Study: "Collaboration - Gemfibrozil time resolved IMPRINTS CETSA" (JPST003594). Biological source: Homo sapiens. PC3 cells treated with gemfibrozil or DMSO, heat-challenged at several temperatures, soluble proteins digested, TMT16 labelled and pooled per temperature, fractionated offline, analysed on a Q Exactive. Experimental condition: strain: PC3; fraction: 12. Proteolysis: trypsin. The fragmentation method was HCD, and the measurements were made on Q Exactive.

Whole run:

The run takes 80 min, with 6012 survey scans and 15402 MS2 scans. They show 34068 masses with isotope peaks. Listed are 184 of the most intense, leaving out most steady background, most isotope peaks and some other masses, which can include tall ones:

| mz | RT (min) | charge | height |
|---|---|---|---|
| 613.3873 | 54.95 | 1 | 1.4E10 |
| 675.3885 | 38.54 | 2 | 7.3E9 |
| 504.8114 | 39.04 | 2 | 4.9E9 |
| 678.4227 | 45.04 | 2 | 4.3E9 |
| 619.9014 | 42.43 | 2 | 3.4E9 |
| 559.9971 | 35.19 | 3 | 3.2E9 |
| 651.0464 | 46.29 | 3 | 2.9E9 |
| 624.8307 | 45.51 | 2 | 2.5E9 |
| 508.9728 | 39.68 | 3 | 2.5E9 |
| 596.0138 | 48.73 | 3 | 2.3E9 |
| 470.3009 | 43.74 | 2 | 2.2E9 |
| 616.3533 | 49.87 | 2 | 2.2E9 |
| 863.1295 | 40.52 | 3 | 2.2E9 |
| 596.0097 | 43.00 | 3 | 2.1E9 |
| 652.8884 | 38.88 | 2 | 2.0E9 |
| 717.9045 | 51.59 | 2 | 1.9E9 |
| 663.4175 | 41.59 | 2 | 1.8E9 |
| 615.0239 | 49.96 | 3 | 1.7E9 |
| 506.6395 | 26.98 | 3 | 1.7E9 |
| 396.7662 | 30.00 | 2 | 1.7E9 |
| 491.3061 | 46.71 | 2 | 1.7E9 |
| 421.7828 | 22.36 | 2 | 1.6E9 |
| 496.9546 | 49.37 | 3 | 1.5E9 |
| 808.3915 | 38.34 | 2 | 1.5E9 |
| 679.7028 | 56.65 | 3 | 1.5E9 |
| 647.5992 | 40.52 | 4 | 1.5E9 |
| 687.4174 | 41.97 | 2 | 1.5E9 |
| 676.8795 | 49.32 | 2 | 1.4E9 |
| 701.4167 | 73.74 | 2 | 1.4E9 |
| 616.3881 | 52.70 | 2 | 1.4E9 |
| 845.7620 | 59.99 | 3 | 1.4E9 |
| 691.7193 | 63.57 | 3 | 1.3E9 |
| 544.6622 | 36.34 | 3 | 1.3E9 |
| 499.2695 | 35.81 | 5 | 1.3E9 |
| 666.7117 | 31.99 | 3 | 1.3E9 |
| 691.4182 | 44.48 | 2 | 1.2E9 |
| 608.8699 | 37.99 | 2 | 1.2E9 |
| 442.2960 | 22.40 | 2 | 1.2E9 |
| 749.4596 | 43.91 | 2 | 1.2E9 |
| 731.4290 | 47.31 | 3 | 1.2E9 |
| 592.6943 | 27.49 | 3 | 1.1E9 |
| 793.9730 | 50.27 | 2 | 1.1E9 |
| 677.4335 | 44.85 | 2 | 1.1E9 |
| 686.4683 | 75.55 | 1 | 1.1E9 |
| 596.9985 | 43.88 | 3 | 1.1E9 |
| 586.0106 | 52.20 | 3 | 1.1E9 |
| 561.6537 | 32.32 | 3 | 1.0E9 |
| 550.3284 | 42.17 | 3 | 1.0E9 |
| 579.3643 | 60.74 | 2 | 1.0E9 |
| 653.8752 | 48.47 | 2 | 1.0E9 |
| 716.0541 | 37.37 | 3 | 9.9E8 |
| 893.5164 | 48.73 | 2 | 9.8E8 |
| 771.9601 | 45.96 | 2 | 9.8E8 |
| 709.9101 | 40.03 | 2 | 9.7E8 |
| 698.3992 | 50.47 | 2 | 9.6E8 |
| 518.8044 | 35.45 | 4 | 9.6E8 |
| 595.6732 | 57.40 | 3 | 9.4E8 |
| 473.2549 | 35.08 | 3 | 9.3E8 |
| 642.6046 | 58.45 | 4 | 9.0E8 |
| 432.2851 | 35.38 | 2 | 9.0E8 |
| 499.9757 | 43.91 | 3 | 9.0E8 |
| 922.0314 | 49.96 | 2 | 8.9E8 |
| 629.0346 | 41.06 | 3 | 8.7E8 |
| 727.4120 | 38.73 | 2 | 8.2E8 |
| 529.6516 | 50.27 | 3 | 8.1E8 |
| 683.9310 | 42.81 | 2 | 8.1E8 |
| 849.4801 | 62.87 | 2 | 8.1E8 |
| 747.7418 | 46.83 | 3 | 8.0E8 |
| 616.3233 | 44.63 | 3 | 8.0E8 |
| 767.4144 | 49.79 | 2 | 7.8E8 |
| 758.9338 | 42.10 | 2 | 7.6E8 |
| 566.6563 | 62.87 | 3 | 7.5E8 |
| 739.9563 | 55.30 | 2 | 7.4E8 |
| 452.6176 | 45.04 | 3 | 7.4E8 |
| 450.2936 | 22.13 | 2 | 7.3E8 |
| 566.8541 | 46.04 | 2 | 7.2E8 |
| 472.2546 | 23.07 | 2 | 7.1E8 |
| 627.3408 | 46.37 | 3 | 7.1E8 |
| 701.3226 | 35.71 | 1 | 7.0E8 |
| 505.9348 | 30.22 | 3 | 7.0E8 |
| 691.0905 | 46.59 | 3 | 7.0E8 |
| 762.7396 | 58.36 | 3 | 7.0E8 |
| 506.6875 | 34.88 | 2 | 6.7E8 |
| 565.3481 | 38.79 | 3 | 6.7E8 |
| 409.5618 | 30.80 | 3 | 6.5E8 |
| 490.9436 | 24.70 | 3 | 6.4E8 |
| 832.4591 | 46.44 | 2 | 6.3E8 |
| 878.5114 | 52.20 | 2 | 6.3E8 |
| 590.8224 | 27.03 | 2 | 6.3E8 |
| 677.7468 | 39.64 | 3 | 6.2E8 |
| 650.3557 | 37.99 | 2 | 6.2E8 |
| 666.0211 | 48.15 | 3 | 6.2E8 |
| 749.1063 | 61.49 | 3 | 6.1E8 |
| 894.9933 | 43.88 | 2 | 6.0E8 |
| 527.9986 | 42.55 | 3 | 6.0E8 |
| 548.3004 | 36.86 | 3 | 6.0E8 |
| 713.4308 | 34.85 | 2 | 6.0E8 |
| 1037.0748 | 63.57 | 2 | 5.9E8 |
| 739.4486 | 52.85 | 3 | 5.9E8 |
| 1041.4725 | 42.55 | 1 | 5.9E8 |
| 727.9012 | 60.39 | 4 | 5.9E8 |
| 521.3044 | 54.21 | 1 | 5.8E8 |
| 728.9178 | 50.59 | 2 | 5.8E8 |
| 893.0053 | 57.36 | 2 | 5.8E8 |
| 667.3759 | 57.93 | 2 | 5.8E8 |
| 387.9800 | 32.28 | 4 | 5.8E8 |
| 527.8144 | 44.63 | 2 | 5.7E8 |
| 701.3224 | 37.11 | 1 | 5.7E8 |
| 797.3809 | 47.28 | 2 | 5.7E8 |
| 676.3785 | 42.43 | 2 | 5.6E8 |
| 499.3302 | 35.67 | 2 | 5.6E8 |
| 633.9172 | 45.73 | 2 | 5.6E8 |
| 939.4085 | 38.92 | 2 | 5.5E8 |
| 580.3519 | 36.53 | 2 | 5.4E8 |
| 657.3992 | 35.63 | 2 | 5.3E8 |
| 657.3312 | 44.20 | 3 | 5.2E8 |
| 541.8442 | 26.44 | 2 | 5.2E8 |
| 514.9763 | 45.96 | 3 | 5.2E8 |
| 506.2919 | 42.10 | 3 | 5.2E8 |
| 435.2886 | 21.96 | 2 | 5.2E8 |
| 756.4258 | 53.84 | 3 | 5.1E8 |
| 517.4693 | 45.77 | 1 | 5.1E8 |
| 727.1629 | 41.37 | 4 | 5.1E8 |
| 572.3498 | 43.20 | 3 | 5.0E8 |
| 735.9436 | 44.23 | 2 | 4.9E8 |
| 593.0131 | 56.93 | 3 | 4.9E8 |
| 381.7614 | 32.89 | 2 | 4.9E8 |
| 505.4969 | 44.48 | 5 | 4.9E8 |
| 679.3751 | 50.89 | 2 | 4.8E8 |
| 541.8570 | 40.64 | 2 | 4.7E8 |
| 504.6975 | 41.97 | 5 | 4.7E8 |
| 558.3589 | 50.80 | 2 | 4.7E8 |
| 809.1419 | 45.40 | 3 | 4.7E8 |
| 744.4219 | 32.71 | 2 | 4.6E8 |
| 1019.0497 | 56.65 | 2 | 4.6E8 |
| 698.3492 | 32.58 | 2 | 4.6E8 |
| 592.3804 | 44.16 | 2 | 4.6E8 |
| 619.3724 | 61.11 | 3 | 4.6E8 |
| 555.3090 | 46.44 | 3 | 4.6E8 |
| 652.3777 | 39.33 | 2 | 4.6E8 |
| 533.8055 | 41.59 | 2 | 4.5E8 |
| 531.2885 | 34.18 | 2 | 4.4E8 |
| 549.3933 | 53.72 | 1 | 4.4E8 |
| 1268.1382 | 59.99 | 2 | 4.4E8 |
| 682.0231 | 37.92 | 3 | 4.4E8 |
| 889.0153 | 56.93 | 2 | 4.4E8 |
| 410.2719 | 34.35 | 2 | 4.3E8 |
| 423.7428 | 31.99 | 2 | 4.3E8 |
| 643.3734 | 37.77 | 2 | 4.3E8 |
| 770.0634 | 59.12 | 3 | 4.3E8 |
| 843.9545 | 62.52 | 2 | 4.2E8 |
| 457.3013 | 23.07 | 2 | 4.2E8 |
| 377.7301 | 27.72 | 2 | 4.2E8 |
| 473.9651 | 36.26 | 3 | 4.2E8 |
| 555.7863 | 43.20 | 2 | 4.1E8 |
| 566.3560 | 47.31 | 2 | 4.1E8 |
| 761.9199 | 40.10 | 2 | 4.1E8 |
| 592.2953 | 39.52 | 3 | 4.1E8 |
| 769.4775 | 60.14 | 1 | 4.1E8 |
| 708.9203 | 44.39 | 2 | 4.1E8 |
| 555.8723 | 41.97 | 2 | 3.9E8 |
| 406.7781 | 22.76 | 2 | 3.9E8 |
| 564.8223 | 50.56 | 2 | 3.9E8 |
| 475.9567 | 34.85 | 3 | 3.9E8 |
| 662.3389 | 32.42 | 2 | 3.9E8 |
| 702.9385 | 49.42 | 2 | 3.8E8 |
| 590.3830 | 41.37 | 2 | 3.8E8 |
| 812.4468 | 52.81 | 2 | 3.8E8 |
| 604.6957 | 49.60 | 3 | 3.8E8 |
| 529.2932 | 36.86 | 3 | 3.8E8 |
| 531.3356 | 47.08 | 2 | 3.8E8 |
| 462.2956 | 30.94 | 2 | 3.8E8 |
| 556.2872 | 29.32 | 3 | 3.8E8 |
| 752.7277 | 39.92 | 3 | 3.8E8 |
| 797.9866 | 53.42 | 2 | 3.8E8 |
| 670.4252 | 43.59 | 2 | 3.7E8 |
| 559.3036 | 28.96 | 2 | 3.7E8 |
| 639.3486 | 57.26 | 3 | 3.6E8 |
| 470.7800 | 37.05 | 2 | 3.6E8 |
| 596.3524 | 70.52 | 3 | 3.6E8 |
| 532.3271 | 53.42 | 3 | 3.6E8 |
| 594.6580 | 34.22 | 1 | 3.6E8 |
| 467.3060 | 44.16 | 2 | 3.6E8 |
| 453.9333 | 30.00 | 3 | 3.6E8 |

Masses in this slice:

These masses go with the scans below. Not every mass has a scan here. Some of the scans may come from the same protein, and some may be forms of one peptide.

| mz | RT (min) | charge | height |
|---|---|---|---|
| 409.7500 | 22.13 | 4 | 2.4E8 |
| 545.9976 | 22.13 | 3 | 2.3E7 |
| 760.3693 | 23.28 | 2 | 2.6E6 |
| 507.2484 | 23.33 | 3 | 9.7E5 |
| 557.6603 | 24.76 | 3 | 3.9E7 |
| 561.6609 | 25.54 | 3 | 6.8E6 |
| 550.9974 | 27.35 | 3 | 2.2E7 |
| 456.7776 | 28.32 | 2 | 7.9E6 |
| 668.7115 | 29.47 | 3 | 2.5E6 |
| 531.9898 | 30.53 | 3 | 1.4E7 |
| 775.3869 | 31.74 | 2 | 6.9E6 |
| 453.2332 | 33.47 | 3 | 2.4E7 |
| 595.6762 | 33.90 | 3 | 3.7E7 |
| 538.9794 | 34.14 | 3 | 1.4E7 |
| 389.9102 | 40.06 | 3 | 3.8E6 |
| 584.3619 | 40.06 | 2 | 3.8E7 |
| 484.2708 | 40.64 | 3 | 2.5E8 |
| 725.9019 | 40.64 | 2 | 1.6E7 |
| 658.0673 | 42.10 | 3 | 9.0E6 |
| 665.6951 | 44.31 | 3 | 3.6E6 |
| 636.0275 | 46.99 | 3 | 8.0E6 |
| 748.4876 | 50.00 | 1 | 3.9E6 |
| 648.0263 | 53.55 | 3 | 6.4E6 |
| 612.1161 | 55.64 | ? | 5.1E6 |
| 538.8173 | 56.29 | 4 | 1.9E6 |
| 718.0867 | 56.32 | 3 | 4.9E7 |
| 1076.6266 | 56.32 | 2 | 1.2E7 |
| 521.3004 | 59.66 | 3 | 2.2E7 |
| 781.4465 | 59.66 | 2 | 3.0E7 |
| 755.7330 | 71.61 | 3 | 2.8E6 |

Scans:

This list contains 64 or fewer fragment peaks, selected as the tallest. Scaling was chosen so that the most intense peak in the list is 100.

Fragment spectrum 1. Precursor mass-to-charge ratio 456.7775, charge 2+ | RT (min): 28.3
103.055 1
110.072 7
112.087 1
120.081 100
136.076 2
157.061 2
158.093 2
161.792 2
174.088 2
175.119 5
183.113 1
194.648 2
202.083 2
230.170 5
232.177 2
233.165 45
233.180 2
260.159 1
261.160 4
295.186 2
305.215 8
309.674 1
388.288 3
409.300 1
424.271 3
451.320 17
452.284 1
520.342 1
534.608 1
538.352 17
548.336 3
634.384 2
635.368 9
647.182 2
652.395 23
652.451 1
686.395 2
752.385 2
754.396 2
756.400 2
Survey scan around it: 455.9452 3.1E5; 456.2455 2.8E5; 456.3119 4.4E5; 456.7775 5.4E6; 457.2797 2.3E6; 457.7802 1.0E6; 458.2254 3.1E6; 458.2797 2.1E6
Peaks accounted for: -
Proposed peptides: no confident match

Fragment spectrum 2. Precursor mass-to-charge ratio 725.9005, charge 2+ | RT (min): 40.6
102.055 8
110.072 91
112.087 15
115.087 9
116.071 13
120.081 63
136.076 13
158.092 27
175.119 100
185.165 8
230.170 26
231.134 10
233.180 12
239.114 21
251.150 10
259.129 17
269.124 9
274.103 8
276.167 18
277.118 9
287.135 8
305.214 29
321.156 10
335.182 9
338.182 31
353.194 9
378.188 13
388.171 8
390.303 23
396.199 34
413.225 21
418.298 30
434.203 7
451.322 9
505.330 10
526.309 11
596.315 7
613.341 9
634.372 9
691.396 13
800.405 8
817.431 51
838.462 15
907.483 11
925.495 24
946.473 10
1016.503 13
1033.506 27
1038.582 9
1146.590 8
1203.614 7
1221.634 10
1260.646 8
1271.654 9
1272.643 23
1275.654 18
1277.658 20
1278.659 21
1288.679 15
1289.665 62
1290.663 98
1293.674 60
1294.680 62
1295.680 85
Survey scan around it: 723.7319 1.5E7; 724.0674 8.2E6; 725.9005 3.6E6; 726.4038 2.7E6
Peaks accounted for:
y1	175.119
y2	276.167
y3	413.225
y4	526.309
y5	613.341
y7	817.431
y8	946.473
y9	1033.506
b1	418.298
b2	505.330
b3	634.372
b4	691.396
b5	838.462
b6	925.495
b7	1038.582
y1-NH3	158.092
y3-NH3	396.199
y5-NH3	596.315
y7-NH3	800.405
b6-H2O	907.483
a1	390.303
internal-HT	239.114
internal-IH	251.150
internal-SEG	274.103
internal-SIH	338.182
immonium E	102.055
immonium H	110.072
immonium R-NH3	112.087
immonium F	120.081
whole tag	305.214
Proposed peptides:
1) (+304.21)-LSEGFSIHTR: firm, 99%

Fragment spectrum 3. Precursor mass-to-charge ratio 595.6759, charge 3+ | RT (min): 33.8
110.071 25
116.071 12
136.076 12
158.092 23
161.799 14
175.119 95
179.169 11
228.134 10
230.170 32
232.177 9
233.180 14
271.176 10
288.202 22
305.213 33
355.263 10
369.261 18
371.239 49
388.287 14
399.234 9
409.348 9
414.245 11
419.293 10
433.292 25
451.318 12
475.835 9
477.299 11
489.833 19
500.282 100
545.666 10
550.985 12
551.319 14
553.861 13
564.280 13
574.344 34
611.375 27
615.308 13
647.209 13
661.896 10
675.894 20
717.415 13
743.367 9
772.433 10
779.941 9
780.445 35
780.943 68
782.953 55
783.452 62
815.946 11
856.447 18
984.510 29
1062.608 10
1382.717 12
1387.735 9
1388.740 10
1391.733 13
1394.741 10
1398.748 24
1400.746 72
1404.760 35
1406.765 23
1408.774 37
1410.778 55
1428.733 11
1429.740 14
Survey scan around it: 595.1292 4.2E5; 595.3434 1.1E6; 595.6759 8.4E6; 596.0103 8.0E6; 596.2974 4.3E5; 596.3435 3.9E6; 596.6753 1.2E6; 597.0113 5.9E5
Peaks accounted for:
y1	175.119
y2	288.202
y4	564.280
b1++	369.261
b2++	433.292
b3++	489.833
b4++	553.861
b5++	611.375
b6++	675.894
y1-NH3	158.092
y2-NH3	271.176
y3-CH4SO	371.239
y4-CH4SO	500.282
y5-CH4SO	615.308
y6-CH4SO	743.367
y7-CH4SO	856.447
y8-CH4SO	984.510
parent-CH4SO+++	574.344
whole tag	305.213
Proposed peptides:
1) (+304.21)-K(+304.21)QLQDEM(+15.99)LR: firm, 99%

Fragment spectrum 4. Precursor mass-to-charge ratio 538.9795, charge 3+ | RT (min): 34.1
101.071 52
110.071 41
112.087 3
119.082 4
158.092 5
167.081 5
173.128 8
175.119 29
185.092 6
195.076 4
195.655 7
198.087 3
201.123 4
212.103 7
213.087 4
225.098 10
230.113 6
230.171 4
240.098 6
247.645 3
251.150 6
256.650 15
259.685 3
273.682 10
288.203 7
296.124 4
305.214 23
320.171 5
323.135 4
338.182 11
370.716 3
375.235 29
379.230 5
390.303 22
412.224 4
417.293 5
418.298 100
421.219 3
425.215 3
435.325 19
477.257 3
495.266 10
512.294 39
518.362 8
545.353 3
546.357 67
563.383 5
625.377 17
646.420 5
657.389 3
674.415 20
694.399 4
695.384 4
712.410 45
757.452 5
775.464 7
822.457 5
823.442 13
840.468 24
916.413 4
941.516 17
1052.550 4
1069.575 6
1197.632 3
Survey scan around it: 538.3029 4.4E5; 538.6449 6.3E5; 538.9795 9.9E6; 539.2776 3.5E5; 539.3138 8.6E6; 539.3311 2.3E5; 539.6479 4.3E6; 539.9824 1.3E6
Peaks accounted for:
y1	175.119
y2	288.203
y3	375.235
y4	512.294
y4++	256.650
y5	625.377
y6	712.410
y7	840.468
y8	941.516
y9	1069.575
y10	1197.632
b1	418.298
b2	546.357
b3	674.415
b4	775.464
y1-NH3	158.092
y4-NH3	495.266
y4-H2O++	247.645
y6-H2O	694.399
y6-NH3	695.384
y7-H2O	822.457
y7-NH3	823.442
y7-NH3++	412.224
y9-NH3	1052.550
b3-NH3	657.389
b4-H2O	757.452
a1	390.303
a2	518.362
a3	646.420
internal-SL-CO	173.128
internal-SL	201.123
internal-QT-H2O	212.103
internal-HS	225.098
internal-QT	230.113
internal-LH	251.150
internal-SLH-H2O	320.171
internal-SLH	338.182
internal-SLHS	425.215
immonium Q	101.071
immonium H	110.071
immonium R-NH3	112.087
whole tag	305.214
Proposed peptides:
1) (+304.21)-LQQTQSLHSLR: firm, 99%

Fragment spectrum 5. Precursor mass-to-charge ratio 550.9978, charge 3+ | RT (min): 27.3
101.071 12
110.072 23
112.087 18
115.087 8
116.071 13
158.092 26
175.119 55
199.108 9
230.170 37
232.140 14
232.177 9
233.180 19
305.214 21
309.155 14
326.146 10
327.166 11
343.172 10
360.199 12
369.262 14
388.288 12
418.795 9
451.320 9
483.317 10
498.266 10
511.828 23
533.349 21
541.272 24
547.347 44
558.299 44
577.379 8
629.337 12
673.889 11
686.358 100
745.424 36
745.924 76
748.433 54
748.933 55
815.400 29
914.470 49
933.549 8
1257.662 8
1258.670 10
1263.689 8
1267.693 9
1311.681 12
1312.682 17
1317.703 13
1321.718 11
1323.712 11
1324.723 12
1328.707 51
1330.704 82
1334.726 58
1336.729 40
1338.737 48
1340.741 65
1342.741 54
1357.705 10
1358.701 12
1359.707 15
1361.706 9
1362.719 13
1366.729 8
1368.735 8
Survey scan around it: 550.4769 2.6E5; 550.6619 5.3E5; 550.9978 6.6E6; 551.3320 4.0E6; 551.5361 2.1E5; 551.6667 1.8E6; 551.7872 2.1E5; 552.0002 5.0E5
Peaks accounted for:
y1	175.119
y2	232.140
y3	360.199
y5	558.299
y6	629.337
y7	686.358
y8	815.400
y9	914.470
b1++	369.262
b2++	418.795
b3++	483.317
b4++	511.828
b5++	547.347
y1-NH3	158.092
y3-NH3	343.172
y5-NH3	541.272
internal-PTQ-H2O	309.155
internal-PTQ	327.166
immonium Q	101.071
immonium R-NH3	112.087
whole tag	305.214
Proposed peptides:
1) (+304.21)-K(+304.21)VEGAPTQGR: firm, 99%

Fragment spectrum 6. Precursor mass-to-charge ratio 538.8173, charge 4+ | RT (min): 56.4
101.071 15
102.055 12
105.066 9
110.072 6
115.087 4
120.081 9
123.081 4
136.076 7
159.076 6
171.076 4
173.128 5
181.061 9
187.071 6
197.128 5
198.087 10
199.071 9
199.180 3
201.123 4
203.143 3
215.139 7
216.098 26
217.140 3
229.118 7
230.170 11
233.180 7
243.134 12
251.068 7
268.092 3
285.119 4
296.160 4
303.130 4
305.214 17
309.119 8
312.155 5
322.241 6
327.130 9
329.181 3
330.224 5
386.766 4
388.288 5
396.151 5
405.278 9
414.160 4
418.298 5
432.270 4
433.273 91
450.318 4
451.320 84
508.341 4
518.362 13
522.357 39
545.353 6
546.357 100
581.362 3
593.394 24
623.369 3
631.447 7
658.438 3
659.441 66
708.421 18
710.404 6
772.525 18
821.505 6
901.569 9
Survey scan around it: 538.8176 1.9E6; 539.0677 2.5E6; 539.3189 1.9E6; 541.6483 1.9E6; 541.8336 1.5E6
Peaks accounted for:
y1	451.320
y2	522.357
y3	593.394
y4	708.421
y5	821.505
b1	433.273
b2	546.357
b3	659.441
b4	772.525
b5	901.569
a1	405.278
a2	518.362
a3	631.447
internal-DA-CO	159.076
internal-DA	187.071
internal-SQ-H2O	198.087
internal-LD-CO	201.123
internal-LE-CO	215.139
internal-SQ	216.098
internal-LD	229.118
internal-LE	243.134
internal-SQS-H2O	285.119
internal-SQS	303.130
internal-SQL	329.181
immonium Q	101.071
immonium E	102.055
whole tag	305.214
Proposed peptides:
1) (+304.21)-QLLLESQSQLDAAK(+304.21): firm, 99%

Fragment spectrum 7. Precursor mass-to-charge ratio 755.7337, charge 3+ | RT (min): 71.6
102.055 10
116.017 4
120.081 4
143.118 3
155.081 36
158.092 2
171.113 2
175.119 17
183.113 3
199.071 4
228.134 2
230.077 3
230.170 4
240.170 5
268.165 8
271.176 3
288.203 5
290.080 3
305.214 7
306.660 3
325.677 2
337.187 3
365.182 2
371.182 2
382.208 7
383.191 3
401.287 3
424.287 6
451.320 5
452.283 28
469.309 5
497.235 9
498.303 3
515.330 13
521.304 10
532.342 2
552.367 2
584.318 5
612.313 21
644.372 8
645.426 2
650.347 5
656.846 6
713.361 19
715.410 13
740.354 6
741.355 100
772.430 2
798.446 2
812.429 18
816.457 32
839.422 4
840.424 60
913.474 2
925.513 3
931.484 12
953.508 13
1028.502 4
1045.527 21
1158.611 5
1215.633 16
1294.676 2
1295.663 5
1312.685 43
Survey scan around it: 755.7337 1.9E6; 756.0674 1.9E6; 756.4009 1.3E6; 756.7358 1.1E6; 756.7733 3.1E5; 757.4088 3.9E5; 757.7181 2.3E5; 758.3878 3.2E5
Peaks accounted for:
y1	175.119
y2	288.203
y3	401.287
y4	515.330
y5	644.372
y6	715.410
y7	816.457
y8	931.484
y9	1045.527
y10	1158.611
y11	1215.633
y12	1312.685
y12++	656.846
b1	452.283
b2	612.313
b3	741.355
b4	840.424
b5	953.508
y1-NH3	158.092
y2-NH3	271.176
y4-NH3	498.303
y7-H2O	798.446
y8-H2O	913.474
y9-NH3	1028.502
y12-H2O	1294.676
y12-NH3	1295.663
a1	424.287
a2	584.318
a3	713.361
a4	812.429
a5	925.513
internal-GL-CO	143.118
internal-PG	155.081
internal-GL	171.113
internal-LN	228.134
internal-ND	230.077
internal-IPG	268.165
internal-C(+57.02)E	290.080
internal-PGLN	382.208
internal-PGLND	497.235
immonium E	102.055
immonium F	120.081
whole tag	305.214
Proposed peptides:
1) (+304.21)-FC(+57.02)EVIPGLNDTAENLLR: firm, 99%

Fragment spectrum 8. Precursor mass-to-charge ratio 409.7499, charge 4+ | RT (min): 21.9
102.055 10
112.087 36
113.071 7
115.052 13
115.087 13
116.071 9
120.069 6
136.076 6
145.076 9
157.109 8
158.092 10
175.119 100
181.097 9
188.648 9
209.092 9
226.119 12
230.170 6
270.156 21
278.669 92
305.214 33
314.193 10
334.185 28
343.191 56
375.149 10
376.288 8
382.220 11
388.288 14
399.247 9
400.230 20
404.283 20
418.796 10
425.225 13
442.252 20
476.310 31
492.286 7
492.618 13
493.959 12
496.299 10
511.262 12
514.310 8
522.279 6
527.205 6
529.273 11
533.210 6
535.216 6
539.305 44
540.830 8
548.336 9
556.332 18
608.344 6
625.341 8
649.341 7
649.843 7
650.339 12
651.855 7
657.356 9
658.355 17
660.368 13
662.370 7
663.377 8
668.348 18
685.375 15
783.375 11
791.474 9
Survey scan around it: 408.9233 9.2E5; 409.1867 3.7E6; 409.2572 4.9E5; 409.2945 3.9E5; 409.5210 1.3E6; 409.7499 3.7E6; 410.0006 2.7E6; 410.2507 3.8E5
Peaks accounted for:
y1	175.119
y4	556.332
y4++	278.669
y5	685.375
y5++	343.191
b1	404.283
b2++	418.796
b3++	476.310
b4++	540.830
y1-H2O	157.109
y1-NH3	158.092
y2-NH3	314.193
y3-NH3	442.252
y4-NH3	539.305
y4-NH3++	270.156
y5-NH3	668.348
y5-H2O++	334.185
y6-NH3	783.375
y7-NH3++	608.344
a1	376.288
internal-PQ	226.119
internal-PQR	382.220
internal-EPQR	511.262
internal-K(+304.21)D	548.336
immonium E	102.055
immonium R-NH3	112.087
whole tag	305.214
Proposed peptides:
1) (+304.21)-VK(+304.21)DEPQRR: firm, 99%

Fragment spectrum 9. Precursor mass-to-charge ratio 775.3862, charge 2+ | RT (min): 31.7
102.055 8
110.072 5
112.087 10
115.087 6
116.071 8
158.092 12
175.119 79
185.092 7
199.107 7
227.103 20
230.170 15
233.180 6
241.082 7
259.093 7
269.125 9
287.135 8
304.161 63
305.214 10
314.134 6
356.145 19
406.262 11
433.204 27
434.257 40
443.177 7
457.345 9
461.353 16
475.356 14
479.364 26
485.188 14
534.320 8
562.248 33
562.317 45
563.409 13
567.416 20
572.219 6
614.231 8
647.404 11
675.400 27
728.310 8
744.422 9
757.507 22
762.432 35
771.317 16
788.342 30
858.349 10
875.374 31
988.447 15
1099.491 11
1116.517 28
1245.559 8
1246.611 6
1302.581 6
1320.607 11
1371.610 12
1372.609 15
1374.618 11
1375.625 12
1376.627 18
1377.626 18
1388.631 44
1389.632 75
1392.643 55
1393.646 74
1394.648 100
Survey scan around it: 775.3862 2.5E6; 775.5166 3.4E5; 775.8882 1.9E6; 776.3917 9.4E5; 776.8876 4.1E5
Peaks accounted for:
y1	175.119
y2	304.161
y3	433.204
y4	562.248
y6	788.342
y7	875.374
y9	1116.517
b1	434.257
b2	562.317
b3	675.400
b4	762.432
b8	1246.611
y1-NH3	158.092
y2-NH3	287.135
y6-NH3	771.317
y7-NH3	858.349
y9-NH3	1099.491
b4-H2O	744.422
a1	406.262
a2	534.320
a3	647.404
internal-SP	185.092
internal-PE-CO	199.107
internal-PE	227.103
internal-EE-H2O	241.082
internal-EE	259.093
internal-SPE	314.134
internal-PEE	356.145
internal-SPEE	443.177
internal-PEEE	485.188
internal-PEEEE	614.231
immonium E	102.055
immonium R-NH3	112.087
whole tag	305.214
Proposed peptides:
1) (+304.21)-EQISPEEEER: firm, 99%

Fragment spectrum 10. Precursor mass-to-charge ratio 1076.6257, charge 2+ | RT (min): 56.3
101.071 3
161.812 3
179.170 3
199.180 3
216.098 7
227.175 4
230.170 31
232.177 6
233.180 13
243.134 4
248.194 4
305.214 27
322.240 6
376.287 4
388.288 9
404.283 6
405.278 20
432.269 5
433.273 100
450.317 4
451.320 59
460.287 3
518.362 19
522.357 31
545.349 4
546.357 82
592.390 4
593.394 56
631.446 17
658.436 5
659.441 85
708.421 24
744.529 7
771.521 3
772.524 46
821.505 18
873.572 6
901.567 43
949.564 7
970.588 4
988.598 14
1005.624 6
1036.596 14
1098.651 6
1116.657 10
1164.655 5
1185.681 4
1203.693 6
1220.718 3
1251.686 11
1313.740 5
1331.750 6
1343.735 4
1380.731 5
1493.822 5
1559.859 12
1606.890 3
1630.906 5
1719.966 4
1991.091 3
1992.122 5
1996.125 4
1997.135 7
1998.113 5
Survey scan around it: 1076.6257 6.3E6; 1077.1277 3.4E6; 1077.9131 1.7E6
The same neutral mass as scan 6, at another charge and at about the same time. Shared peaks include scan 6's b3, b4, b5, y1, y2, y3, y4 and y5.
Peaks accounted for:
y1	451.320
y2	522.357
y3	593.394
y4	708.421
y5	821.505
y6	949.564
y7	1036.596
y8	1164.655
y9	1251.686
y10	1380.731
y11	1493.822
y12	1606.890
y13	1719.966
b1	433.273
b2	546.357
b3	659.441
b4	772.524
b5	901.567
b6	988.598
b7	1116.657
b8	1203.693
b9	1331.750
b11	1559.859
b12	1630.906
b6-H2O	970.588
b7-H2O	1098.651
b8-H2O	1185.681
b9-H2O	1313.740
a1	405.278
a2	518.362
a3	631.446
a4	744.529
a5	873.572
internal-LL-CO	199.180
internal-SQ	216.098
internal-LL	227.175
internal-LE	243.134
immonium Q	101.071
whole tag	305.214
Proposed peptides:
1) (+304.21)-QLLLESQSQLDAAK(+304.21): firm, 99%

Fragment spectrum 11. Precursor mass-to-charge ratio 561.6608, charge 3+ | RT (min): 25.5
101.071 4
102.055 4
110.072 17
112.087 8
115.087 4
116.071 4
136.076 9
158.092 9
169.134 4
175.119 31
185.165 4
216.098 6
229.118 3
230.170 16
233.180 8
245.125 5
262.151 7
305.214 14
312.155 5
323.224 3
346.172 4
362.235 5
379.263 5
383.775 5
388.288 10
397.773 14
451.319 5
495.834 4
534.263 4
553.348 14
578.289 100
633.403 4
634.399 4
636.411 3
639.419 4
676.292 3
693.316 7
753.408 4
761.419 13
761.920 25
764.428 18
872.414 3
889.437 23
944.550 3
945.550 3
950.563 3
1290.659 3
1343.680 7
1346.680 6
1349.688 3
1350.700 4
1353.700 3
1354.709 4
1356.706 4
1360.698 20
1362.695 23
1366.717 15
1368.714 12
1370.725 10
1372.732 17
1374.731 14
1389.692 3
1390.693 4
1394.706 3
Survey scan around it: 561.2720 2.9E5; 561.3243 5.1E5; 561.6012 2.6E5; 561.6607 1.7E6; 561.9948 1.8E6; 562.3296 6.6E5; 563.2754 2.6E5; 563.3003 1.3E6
Peaks accounted for:
y1	175.119
y2	262.151
y5	578.289
y6	693.316
y8	889.437
b1	362.235
b2++	397.773
b4++	495.834
b5++	553.348
y1-NH3	158.092
y2-NH3	245.125
y3-NH3	346.172
y6-NH3	676.292
y8-NH3	872.414
internal-PVD	312.155
immonium Q	101.071
immonium R-NH3	112.087
whole tag	305.214
Proposed peptides:
1) (+304.21)-GK(+304.21)PVDSQTSR: firm, 99%

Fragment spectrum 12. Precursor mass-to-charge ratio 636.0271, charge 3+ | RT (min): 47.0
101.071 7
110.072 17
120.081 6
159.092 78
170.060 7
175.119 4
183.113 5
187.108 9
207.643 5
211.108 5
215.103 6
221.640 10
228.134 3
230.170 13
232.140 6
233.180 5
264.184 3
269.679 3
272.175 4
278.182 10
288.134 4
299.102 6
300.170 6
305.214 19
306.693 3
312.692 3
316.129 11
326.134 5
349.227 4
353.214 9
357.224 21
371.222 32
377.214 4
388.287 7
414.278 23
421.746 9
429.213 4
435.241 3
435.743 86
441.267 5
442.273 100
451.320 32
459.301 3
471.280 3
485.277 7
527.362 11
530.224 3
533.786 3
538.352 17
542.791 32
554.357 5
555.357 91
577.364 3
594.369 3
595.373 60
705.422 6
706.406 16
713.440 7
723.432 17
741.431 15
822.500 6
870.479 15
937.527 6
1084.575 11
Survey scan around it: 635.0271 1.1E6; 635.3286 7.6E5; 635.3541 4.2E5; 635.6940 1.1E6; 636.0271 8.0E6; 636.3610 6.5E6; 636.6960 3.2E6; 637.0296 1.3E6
Peaks accounted for:
y1	451.320
y2	538.352
y2++	269.679
y3	595.373
y4	723.432
y5	822.500
y6	937.527
b1	442.273
b1++	221.640
b2	555.357
b2++	278.182
b3	741.431
b3++	371.222
b4	870.479
b4++	435.743
b5++	485.277
b6	1084.575
b6++	542.791
y3-H2O	577.364
y4-H2O	705.422
y4-NH3	706.406
y4-H2O++	353.214
b6-H2O++	533.786
a1	414.278
a2	527.362
a3	713.440
internal-VD-CO	187.108
internal-VD	215.103
internal-VQ	228.134
internal-LW-CO	272.175
internal-WE-CO	288.134
internal-LW	300.170
internal-WE	316.129
internal-LWE	429.213
internal-WEVD	530.224
immonium Q	101.071
immonium H	110.072
immonium W	159.092
whole tag	305.214
Proposed peptides:
1) (+304.21)-HLWEVDVQGSK(+304.21): firm, 99%

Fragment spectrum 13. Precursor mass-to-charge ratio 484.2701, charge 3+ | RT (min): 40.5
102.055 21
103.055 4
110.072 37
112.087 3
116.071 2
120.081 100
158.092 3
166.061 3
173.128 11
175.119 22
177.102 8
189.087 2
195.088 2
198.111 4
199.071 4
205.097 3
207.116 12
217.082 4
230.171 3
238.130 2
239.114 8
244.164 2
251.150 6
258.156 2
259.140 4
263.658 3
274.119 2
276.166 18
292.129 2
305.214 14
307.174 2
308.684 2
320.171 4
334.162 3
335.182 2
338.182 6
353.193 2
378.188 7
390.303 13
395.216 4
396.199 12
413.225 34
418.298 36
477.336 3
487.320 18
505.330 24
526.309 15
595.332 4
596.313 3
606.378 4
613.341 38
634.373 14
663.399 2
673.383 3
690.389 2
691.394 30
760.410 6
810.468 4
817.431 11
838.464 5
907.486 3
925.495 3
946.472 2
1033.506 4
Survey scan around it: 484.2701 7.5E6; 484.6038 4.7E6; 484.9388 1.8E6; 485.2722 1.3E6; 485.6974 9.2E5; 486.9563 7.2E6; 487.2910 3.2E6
Same neutral mass as scan 2, in a different charge state and at about the same time. The peaks in common include scan 2's y1, y2, y3, y4, y5, y7, y8 and y9.
Peaks accounted for:
y1	175.119
y2	276.166
y3	413.225
y3++	207.116
y4	526.309
y4++	263.658
y5	613.341
y5++	307.174
y6	760.410
y7	817.431
y8	946.472
y9	1033.506
b1	418.298
b2	505.330
b3	634.373
b4	691.394
b5	838.464
b6	925.495
y1-NH3	158.092
y2-H2O	258.156
y2-NH3	259.140
y3-H2O	395.216
y3-NH3	396.199
y3-H2O++	198.111
y5-H2O	595.332
y5-NH3	596.313
b2-H2O	487.320
b4-H2O	673.383
b6-H2O	907.486
a1	390.303
a2	477.336
a3	606.378
a4	663.399
a5	810.468
internal-GF-CO	177.102
internal-SE-CO	189.087
internal-SE-H2O	199.071
internal-GF	205.097
internal-SE	217.082
internal-HT	239.114
internal-IH	251.150
internal-GFS-H2O	274.119
internal-GFS	292.129
internal-SIH-H2O	320.171
internal-SIH	338.182
immonium E	102.055
immonium H	110.072
immonium R-NH3	112.087
immonium F	120.081
whole tag	305.214
Proposed peptides:
1) (+304.21)-LSEGFSIHTR: firm, 99%

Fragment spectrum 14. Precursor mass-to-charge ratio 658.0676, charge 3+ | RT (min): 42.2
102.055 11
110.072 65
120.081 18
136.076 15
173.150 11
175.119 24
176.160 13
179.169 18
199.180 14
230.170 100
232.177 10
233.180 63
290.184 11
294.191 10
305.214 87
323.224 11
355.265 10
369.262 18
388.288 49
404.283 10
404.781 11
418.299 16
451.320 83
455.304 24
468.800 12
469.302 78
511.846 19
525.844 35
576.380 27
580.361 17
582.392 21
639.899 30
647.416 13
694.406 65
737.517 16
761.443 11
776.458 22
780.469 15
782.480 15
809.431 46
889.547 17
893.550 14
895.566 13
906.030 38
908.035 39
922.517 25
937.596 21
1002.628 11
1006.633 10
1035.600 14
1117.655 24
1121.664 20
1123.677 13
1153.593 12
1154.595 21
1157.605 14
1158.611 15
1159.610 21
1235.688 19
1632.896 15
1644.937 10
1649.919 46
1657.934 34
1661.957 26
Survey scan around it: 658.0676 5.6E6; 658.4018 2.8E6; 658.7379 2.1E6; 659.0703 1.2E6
Peaks accounted for:
y1	451.320
y2	580.361
y3	694.406
y4	809.431
y5	922.517
y6	1035.600
y8	1235.688
b1	737.517
b1++	369.262
b2++	404.781
b3	937.596
b3++	469.302
b4++	525.844
b5++	582.392
b6++	639.899
b8++	761.443
immonium E	102.055
whole tag	305.214
Proposed peptides:
1) (+304.21)-K(+304.21)AELLDNEK(+304.21): good, 90%

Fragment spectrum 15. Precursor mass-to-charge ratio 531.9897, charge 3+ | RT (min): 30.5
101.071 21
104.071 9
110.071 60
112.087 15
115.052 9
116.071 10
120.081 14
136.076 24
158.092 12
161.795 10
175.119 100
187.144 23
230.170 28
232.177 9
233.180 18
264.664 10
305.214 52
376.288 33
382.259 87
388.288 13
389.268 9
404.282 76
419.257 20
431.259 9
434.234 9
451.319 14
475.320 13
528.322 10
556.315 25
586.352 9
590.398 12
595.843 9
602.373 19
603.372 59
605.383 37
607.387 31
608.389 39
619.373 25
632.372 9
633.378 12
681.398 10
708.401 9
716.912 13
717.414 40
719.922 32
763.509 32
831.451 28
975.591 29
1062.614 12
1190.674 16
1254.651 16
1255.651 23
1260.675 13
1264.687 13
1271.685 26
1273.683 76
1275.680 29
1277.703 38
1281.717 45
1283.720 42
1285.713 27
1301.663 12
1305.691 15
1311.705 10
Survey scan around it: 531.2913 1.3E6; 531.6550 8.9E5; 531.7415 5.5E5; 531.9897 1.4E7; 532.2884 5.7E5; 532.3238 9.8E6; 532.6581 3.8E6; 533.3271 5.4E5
Peaks accounted for:
y1	175.119
y4	763.509
y4++	382.259
y6	975.591
y7	1062.614
y8	1190.674
y8++	595.843
b1	404.282
b3	619.373
b5	831.451
y1-NH3	158.092
y2-NH3	590.398
y5-NH3++	431.259
a1	376.288
immonium Q	101.071
immonium R-NH3	112.087
whole tag	305.214
Proposed peptides:
1) (+304.21)-VQSPDGVK(+304.21)R: firm, 98%

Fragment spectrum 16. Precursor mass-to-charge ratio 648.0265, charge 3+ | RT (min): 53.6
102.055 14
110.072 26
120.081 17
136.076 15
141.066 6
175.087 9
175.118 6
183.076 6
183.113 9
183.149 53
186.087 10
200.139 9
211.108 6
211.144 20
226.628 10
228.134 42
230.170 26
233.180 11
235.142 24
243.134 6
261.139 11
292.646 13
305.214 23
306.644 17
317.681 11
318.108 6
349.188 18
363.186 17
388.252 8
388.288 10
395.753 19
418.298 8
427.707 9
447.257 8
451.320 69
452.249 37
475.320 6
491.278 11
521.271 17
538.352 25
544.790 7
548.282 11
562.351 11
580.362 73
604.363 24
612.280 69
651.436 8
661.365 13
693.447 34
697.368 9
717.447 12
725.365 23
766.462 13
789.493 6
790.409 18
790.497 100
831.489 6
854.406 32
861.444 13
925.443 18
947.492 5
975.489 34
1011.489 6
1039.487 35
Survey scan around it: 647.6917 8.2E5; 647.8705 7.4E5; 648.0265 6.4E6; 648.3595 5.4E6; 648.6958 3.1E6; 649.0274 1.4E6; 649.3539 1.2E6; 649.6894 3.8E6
Peaks accounted for:
y1	451.320
y2	580.362
y3	693.447
y4	790.497
y4++	395.753
b1	452.249
b2	612.280
b3	725.365
b4	854.406
b5	925.443
b6	1039.487
y2-H2O	562.351
b2-CH4SO	548.282
b3-CH4SO	661.365
b4-CH4SO	790.409
b5-CH4SO	861.444
b6-CH4SO	975.489
a3	697.368
a6	1011.489
internal-IP-CO	183.149
internal-AN	186.087
internal-NI-CO	200.139
internal-IP	211.144
internal-NI	228.134
internal-LE	243.134
immonium E	102.055
whole tag	305.214
Proposed peptides:
1) (+304.21)-M(+15.99)C(+57.02)LEANIPLEK(+304.21): firm, 99%

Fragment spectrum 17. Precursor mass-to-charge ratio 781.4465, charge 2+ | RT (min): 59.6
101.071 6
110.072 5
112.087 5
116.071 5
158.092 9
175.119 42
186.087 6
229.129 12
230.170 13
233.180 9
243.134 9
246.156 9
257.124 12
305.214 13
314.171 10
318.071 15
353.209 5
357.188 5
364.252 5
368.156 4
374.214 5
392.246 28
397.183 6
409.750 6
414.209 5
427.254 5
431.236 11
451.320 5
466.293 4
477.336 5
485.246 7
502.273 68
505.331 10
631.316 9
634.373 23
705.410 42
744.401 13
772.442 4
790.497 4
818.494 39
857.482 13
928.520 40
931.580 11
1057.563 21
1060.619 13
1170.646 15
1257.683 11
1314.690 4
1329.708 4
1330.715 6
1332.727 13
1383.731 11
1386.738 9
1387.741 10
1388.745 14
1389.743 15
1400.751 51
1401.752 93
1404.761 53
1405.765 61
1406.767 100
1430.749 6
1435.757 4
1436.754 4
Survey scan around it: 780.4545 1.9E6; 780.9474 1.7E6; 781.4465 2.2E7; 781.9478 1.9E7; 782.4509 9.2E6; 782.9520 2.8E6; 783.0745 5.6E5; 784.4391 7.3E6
Peaks accounted for:
y1	175.119
y2	246.156
y3	374.214
y4	431.236
y5	502.273
y6	631.316
y7	744.401
y8	857.482
y9	928.520
y10	1057.563
y11	1170.646
b1	392.246
b2	505.331
b3	634.373
b4	705.410
b5	818.494
b6	931.580
b7	1060.619
y1-NH3	158.092
y2-NH3	229.129
y3-NH3	357.188
y4-NH3	414.209
y5-NH3	485.246
a1	364.252
a2	477.336
a5	790.497
parent-H2O++	772.442
internal-GQ	186.087
internal-IE	243.134
internal-AGQ	257.124
internal-IEA	314.171
internal-IEAL	427.254
immonium Q	101.071
immonium R-NH3	112.087
whole tag	305.214
Proposed peptides:
1) (+304.21)-SIEALLEAGQAR: firm, 99%

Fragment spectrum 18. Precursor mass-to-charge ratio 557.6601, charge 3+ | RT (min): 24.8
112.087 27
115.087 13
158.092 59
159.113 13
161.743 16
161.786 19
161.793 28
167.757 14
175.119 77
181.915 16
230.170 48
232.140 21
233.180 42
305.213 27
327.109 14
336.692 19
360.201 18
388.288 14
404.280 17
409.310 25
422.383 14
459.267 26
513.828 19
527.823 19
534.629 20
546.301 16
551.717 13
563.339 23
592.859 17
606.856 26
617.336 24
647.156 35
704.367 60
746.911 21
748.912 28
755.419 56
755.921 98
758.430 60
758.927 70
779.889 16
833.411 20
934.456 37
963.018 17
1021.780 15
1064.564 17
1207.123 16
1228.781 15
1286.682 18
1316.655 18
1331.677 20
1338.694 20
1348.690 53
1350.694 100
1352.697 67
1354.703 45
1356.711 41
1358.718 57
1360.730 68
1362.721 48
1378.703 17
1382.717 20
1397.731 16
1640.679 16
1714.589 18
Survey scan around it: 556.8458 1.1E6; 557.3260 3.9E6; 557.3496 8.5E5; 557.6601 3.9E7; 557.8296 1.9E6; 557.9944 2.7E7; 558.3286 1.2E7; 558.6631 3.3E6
Peaks accounted for:
y1	175.119
y2	232.140
y3	360.201
y4	459.267
y5	546.301
y6	617.336
y7	704.367
y8	833.411
y9	934.456
b4++	527.823
b5++	563.339
b6++	606.856
y1-NH3	158.092
immonium R-NH3	112.087
whole tag	305.213
Proposed peptides:
1) (+304.21)-K(+304.21)TESASVQGR: firm, 99%

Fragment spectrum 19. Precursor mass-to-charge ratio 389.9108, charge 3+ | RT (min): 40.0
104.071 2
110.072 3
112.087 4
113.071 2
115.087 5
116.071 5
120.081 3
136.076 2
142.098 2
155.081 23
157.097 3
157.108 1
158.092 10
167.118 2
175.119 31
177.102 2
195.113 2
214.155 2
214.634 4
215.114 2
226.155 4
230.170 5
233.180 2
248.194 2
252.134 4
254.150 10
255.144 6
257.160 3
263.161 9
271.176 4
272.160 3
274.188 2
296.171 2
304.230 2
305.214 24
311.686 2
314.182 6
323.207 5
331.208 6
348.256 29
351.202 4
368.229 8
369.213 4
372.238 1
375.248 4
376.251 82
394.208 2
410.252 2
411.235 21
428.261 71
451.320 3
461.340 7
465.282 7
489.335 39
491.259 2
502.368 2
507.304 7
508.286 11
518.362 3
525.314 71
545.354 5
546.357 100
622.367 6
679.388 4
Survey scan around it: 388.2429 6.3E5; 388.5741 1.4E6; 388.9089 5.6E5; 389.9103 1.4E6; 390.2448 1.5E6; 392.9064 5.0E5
Peaks accounted for:
y1	175.119
y2	274.188
y3	331.208
y4	428.261
y4++	214.634
y5	525.314
y5++	263.161
y6	622.367
y6++	311.686
y7	679.388
b1	376.251
b2	489.335
b3	546.357
y1-H2O	157.108
y1-NH3	158.092
y2-NH3	257.160
y3-NH3	314.182
y4-H2O	410.252
y4-NH3	411.235
y5-NH3	508.286
a1	348.256
a2	461.340
a3	518.362
internal-GP	155.081
internal-GV	157.097
internal-PP-CO	167.118
internal-PP	195.113
internal-GPP	252.134
internal-PGV	254.150
internal-PPGV	351.202
immonium R-NH3	112.087
whole tag	305.214
Proposed peptides:
1) (+304.21)-ALGPPPGVR: firm, 99%

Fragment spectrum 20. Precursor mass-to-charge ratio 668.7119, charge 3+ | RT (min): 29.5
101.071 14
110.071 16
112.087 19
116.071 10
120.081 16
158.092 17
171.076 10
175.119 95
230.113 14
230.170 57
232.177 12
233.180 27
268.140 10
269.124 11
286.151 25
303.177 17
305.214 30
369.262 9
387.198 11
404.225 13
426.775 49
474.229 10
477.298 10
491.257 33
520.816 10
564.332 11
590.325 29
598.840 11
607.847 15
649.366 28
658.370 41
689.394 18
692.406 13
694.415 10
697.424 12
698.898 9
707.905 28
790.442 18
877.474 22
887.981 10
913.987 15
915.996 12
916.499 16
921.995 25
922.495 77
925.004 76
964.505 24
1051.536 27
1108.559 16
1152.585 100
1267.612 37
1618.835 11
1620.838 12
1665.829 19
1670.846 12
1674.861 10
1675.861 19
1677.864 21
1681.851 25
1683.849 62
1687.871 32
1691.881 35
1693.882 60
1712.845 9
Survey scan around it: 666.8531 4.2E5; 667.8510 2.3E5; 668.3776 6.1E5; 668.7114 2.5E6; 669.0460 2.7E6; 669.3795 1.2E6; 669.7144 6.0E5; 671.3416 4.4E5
Peaks accounted for:
y1	175.119
y2	303.177
y3	404.225
y4	491.257
y5	590.325
y6	689.394
y7	790.442
y8	877.474
y9	964.505
y10	1051.536
y11	1152.585
y12	1267.612
b1++	369.262
b2++	426.775
b3++	477.298
b4++	520.816
b5++	564.332
b6++	607.847
b7++	658.370
b8++	707.905
y1-NH3	158.092
y2-NH3	286.151
y3-NH3	387.198
y4-NH3	474.229
b6-H2O++	598.840
b7-H2O++	649.366
b8-H2O++	698.898
internal-TQ	230.113
immonium Q	101.071
immonium R-NH3	112.087
whole tag	305.214
Proposed peptides:
1) (+304.21)-K(+304.21)DTSSSTVVSTQR: firm, 99%

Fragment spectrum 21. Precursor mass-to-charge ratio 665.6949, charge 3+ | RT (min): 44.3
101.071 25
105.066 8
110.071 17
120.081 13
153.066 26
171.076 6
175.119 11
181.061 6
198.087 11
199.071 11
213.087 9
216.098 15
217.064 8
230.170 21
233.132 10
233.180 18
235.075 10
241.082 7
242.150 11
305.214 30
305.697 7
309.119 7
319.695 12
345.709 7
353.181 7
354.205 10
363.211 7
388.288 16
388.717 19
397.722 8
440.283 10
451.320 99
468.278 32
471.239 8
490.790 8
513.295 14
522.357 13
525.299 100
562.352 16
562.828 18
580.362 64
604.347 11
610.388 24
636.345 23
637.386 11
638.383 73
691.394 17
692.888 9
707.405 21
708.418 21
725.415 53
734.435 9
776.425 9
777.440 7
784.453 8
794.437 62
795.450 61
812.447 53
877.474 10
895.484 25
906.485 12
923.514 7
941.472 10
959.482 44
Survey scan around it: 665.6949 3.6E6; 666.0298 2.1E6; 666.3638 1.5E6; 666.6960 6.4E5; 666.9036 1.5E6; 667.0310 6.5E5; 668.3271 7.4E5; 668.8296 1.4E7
Peaks accounted for:
y1	451.320
y2	580.362
y3	708.418
y4	795.450
y5	923.514
b1	468.278
b2	525.299
b3	638.383
b4	725.415
b5	812.447
b6	959.482
y2-H2O	562.352
y3-NH3	691.394
y3-H2O++	345.709
y4-H2O	777.440
y5-NH3	906.485
b4-H2O	707.405
b5-H2O	794.437
b6-CH4SO	895.484
b6-H2O	941.472
a1	440.283
a3	610.388
a5	784.453
internal-QS-H2O	198.087
internal-QS	216.098
internal-SM(+15.99)-H2O	217.064
internal-SM(+15.99)	235.075
internal-IQ	242.150
immonium Q	101.071
whole tag	305.214
Proposed peptides:
1) (+304.21)-YGISSM(+15.99)IQSQEK(+304.21): firm, 99%

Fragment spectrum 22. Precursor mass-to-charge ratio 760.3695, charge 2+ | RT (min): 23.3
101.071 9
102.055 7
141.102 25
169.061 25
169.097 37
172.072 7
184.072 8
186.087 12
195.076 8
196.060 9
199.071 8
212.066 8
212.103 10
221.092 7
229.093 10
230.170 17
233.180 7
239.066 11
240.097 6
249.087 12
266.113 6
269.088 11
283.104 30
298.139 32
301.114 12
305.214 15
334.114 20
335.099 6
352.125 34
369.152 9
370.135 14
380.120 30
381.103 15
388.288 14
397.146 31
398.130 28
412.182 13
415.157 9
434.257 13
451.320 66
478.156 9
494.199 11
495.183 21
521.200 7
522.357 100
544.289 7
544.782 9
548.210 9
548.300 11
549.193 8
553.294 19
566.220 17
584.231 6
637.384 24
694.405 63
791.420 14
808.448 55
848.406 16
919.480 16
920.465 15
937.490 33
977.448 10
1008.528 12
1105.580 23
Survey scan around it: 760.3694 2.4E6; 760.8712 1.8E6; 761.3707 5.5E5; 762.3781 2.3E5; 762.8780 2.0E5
Peaks accounted for:
y1	451.320
y2	522.357
y3	637.384
y4	694.405
y5	808.448
y6	937.490
y7	1008.528
y8	1105.580
y8++	553.294
b3	301.114
b4	415.157
y5-NH3	791.420
y6-H2O	919.480
y6-NH3	920.465
y8-H2O++	544.289
y8-NH3++	544.782
b2-H2O	169.061
b3-H2O	283.104
b4-H2O	397.146
b4-NH3	398.130
b5-H2O	494.199
b5-NH3	495.183
b6-NH3	566.220
a1	102.055
internal-PA-CO	141.102
internal-PA	169.097
internal-GN	172.072
internal-NP	212.103
internal-NN	229.093
internal-PAE	298.139
internal-NPAE	412.182
internal-PAENGD	584.231
whole tag	305.214
Proposed peptides:
1) EGNNPAENGDAK(+304.21): firm, 99%

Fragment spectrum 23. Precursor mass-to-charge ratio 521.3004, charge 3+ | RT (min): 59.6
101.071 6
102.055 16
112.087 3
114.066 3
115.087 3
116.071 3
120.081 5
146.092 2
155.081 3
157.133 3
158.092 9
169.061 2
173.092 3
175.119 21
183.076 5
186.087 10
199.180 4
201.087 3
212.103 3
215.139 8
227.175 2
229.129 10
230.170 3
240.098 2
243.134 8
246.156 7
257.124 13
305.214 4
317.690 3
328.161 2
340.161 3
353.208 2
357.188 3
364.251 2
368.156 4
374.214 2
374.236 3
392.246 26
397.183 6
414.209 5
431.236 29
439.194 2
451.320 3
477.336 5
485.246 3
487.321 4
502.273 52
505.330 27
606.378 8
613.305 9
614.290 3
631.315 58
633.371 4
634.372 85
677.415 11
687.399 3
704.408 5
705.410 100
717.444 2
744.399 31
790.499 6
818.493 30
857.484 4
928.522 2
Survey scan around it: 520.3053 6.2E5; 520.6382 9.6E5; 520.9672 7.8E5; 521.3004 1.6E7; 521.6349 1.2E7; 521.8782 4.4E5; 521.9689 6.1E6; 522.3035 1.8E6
Same neutral mass as scan 17, in a different charge state and at about the same time. The peaks in common include that scan's y2, y3, y4, y5, y6, y7, y8 and y9.
Peaks accounted for:
y1	175.119
y2	246.156
y3	374.214
y4	431.236
y5	502.273
y6	631.315
y7	744.399
y8	857.484
y9	928.522
b1	392.246
b2	505.330
b3	634.372
b4	705.410
b5	818.493
y1-NH3	158.092
y2-NH3	229.129
y3-NH3	357.188
y4-NH3	414.209
y5-NH3	485.246
y6-H2O	613.305
y6-NH3	614.290
b2-H2O	487.321
b4-H2O	687.399
a1	364.251
a2	477.336
a3	606.378
a4	677.415
a5	790.499
internal-EA-CO	173.092
internal-EA-H2O	183.076
internal-GQ	186.087
internal-LL-CO	199.180
internal-EA	201.087
internal-IE-CO	215.139
internal-LL	227.175
internal-IE	243.134
internal-AGQ	257.124
internal-AGQA	328.161
immonium Q	101.071
immonium E	102.055
immonium R-NH3	112.087
whole tag	305.214
Proposed peptides:
1) (+304.21)-SIEALLEAGQAR: firm, 99%

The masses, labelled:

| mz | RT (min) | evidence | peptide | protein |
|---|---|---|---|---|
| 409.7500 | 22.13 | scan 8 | (+304.21)-VK(+304.21)DEPQRR | HMGN2 (or a close relative) |
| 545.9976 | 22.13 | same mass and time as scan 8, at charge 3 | (+304.21)-VK(+304.21)DEPQRR | HMGN2 (or a close relative) |
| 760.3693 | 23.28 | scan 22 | EGNNPAENGDAK(+304.21) | HMGN2 |
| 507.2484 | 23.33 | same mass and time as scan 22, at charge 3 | EGNNPAENGDAK(+304.21) | HMGN2 |
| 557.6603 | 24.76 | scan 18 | (+304.21)-K(+304.21)TESASVQGR | RRBP1 |
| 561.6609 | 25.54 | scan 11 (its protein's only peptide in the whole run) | (+304.21)-GK(+304.21)PVDSQTSR | HBS1L (rests on one peptide) |
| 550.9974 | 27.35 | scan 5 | (+304.21)-K(+304.21)VEGAPTQGR | RRBP1 |
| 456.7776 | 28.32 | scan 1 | unknown | - |
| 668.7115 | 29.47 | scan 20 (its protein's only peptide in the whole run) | (+304.21)-K(+304.21)DTSSSTVVSTQR | TIA1 (rests on one peptide) |
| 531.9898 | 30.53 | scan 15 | (+304.21)-VQSPDGVK(+304.21)R | NPLOC4 |
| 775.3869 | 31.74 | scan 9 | (+304.21)-EQISPEEEER | FOSL1 |
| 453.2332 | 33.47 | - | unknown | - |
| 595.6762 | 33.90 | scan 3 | (+304.21)-K(+304.21)QLQDEM(+15.99)LR | LMNA |
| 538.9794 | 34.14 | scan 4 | (+304.21)-LQQTQSLHSLR | DFFA |
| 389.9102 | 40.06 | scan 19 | (+304.21)-ALGPPPGVR | FOSL1 |
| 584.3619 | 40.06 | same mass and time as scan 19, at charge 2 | (+304.21)-ALGPPPGVR | FOSL1 |
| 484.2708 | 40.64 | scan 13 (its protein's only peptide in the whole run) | (+304.21)-LSEGFSIHTR | PSMB1 (rests on one peptide) |
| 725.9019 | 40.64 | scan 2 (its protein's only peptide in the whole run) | (+304.21)-LSEGFSIHTR | PSMB1 (rests on one peptide) |
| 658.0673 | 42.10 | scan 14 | (+304.21)-K(+304.21)AELLDNEK(+304.21) | - |
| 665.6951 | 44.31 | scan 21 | (+304.21)-YGISSM(+15.99)IQSQEK(+304.21) | DARS1 |
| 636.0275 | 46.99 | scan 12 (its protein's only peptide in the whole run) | (+304.21)-HLWEVDVQGSK(+304.21) | ASL (rests on one peptide) |
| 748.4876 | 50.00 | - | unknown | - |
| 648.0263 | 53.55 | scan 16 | (+304.21)-M(+15.99)C(+57.02)LEANIPLEK(+304.21) | CGGBP1 |
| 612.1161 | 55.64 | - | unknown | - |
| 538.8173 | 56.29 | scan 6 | (+304.21)-QLLLESQSQLDAAK(+304.21) | RRBP1 |
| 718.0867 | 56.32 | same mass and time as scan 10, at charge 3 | (+304.21)-QLLLESQSQLDAAK(+304.21) | RRBP1 |
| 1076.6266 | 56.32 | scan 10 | (+304.21)-QLLLESQSQLDAAK(+304.21) | RRBP1 |
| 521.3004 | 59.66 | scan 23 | (+304.21)-SIEALLEAGQAR | RRBP1 |
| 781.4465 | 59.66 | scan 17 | (+304.21)-SIEALLEAGQAR | RRBP1 |
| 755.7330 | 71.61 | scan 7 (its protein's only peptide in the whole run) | (+304.21)-FC(+57.02)EVIPGLNDTAENLLR | ISYNA1 (rests on one peptide) |

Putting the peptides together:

- Scans 5, 6, 10, 17, 18 and 23: 4 peptides of Ribosome-binding protein 1 (RRBP1, Q9P2E9). These scans cover residues 281-290, 599-608, 959-970 and 1228-1241 of its 1410 residues.
- Scans 8 and 22: 2 peptides of Non-histone chromosomal protein HMG-17 (HMGN2, P05204). These scans cover residues 17-24 and 65-76 of its 90 residues. 1 of the peptides could also come from a close relative.
- Scans 9 and 19: 2 peptides of Fos-related antigen 1 (FOSL1, P15407). These scans cover residues 85-93 and 98-107 of its 271 residues.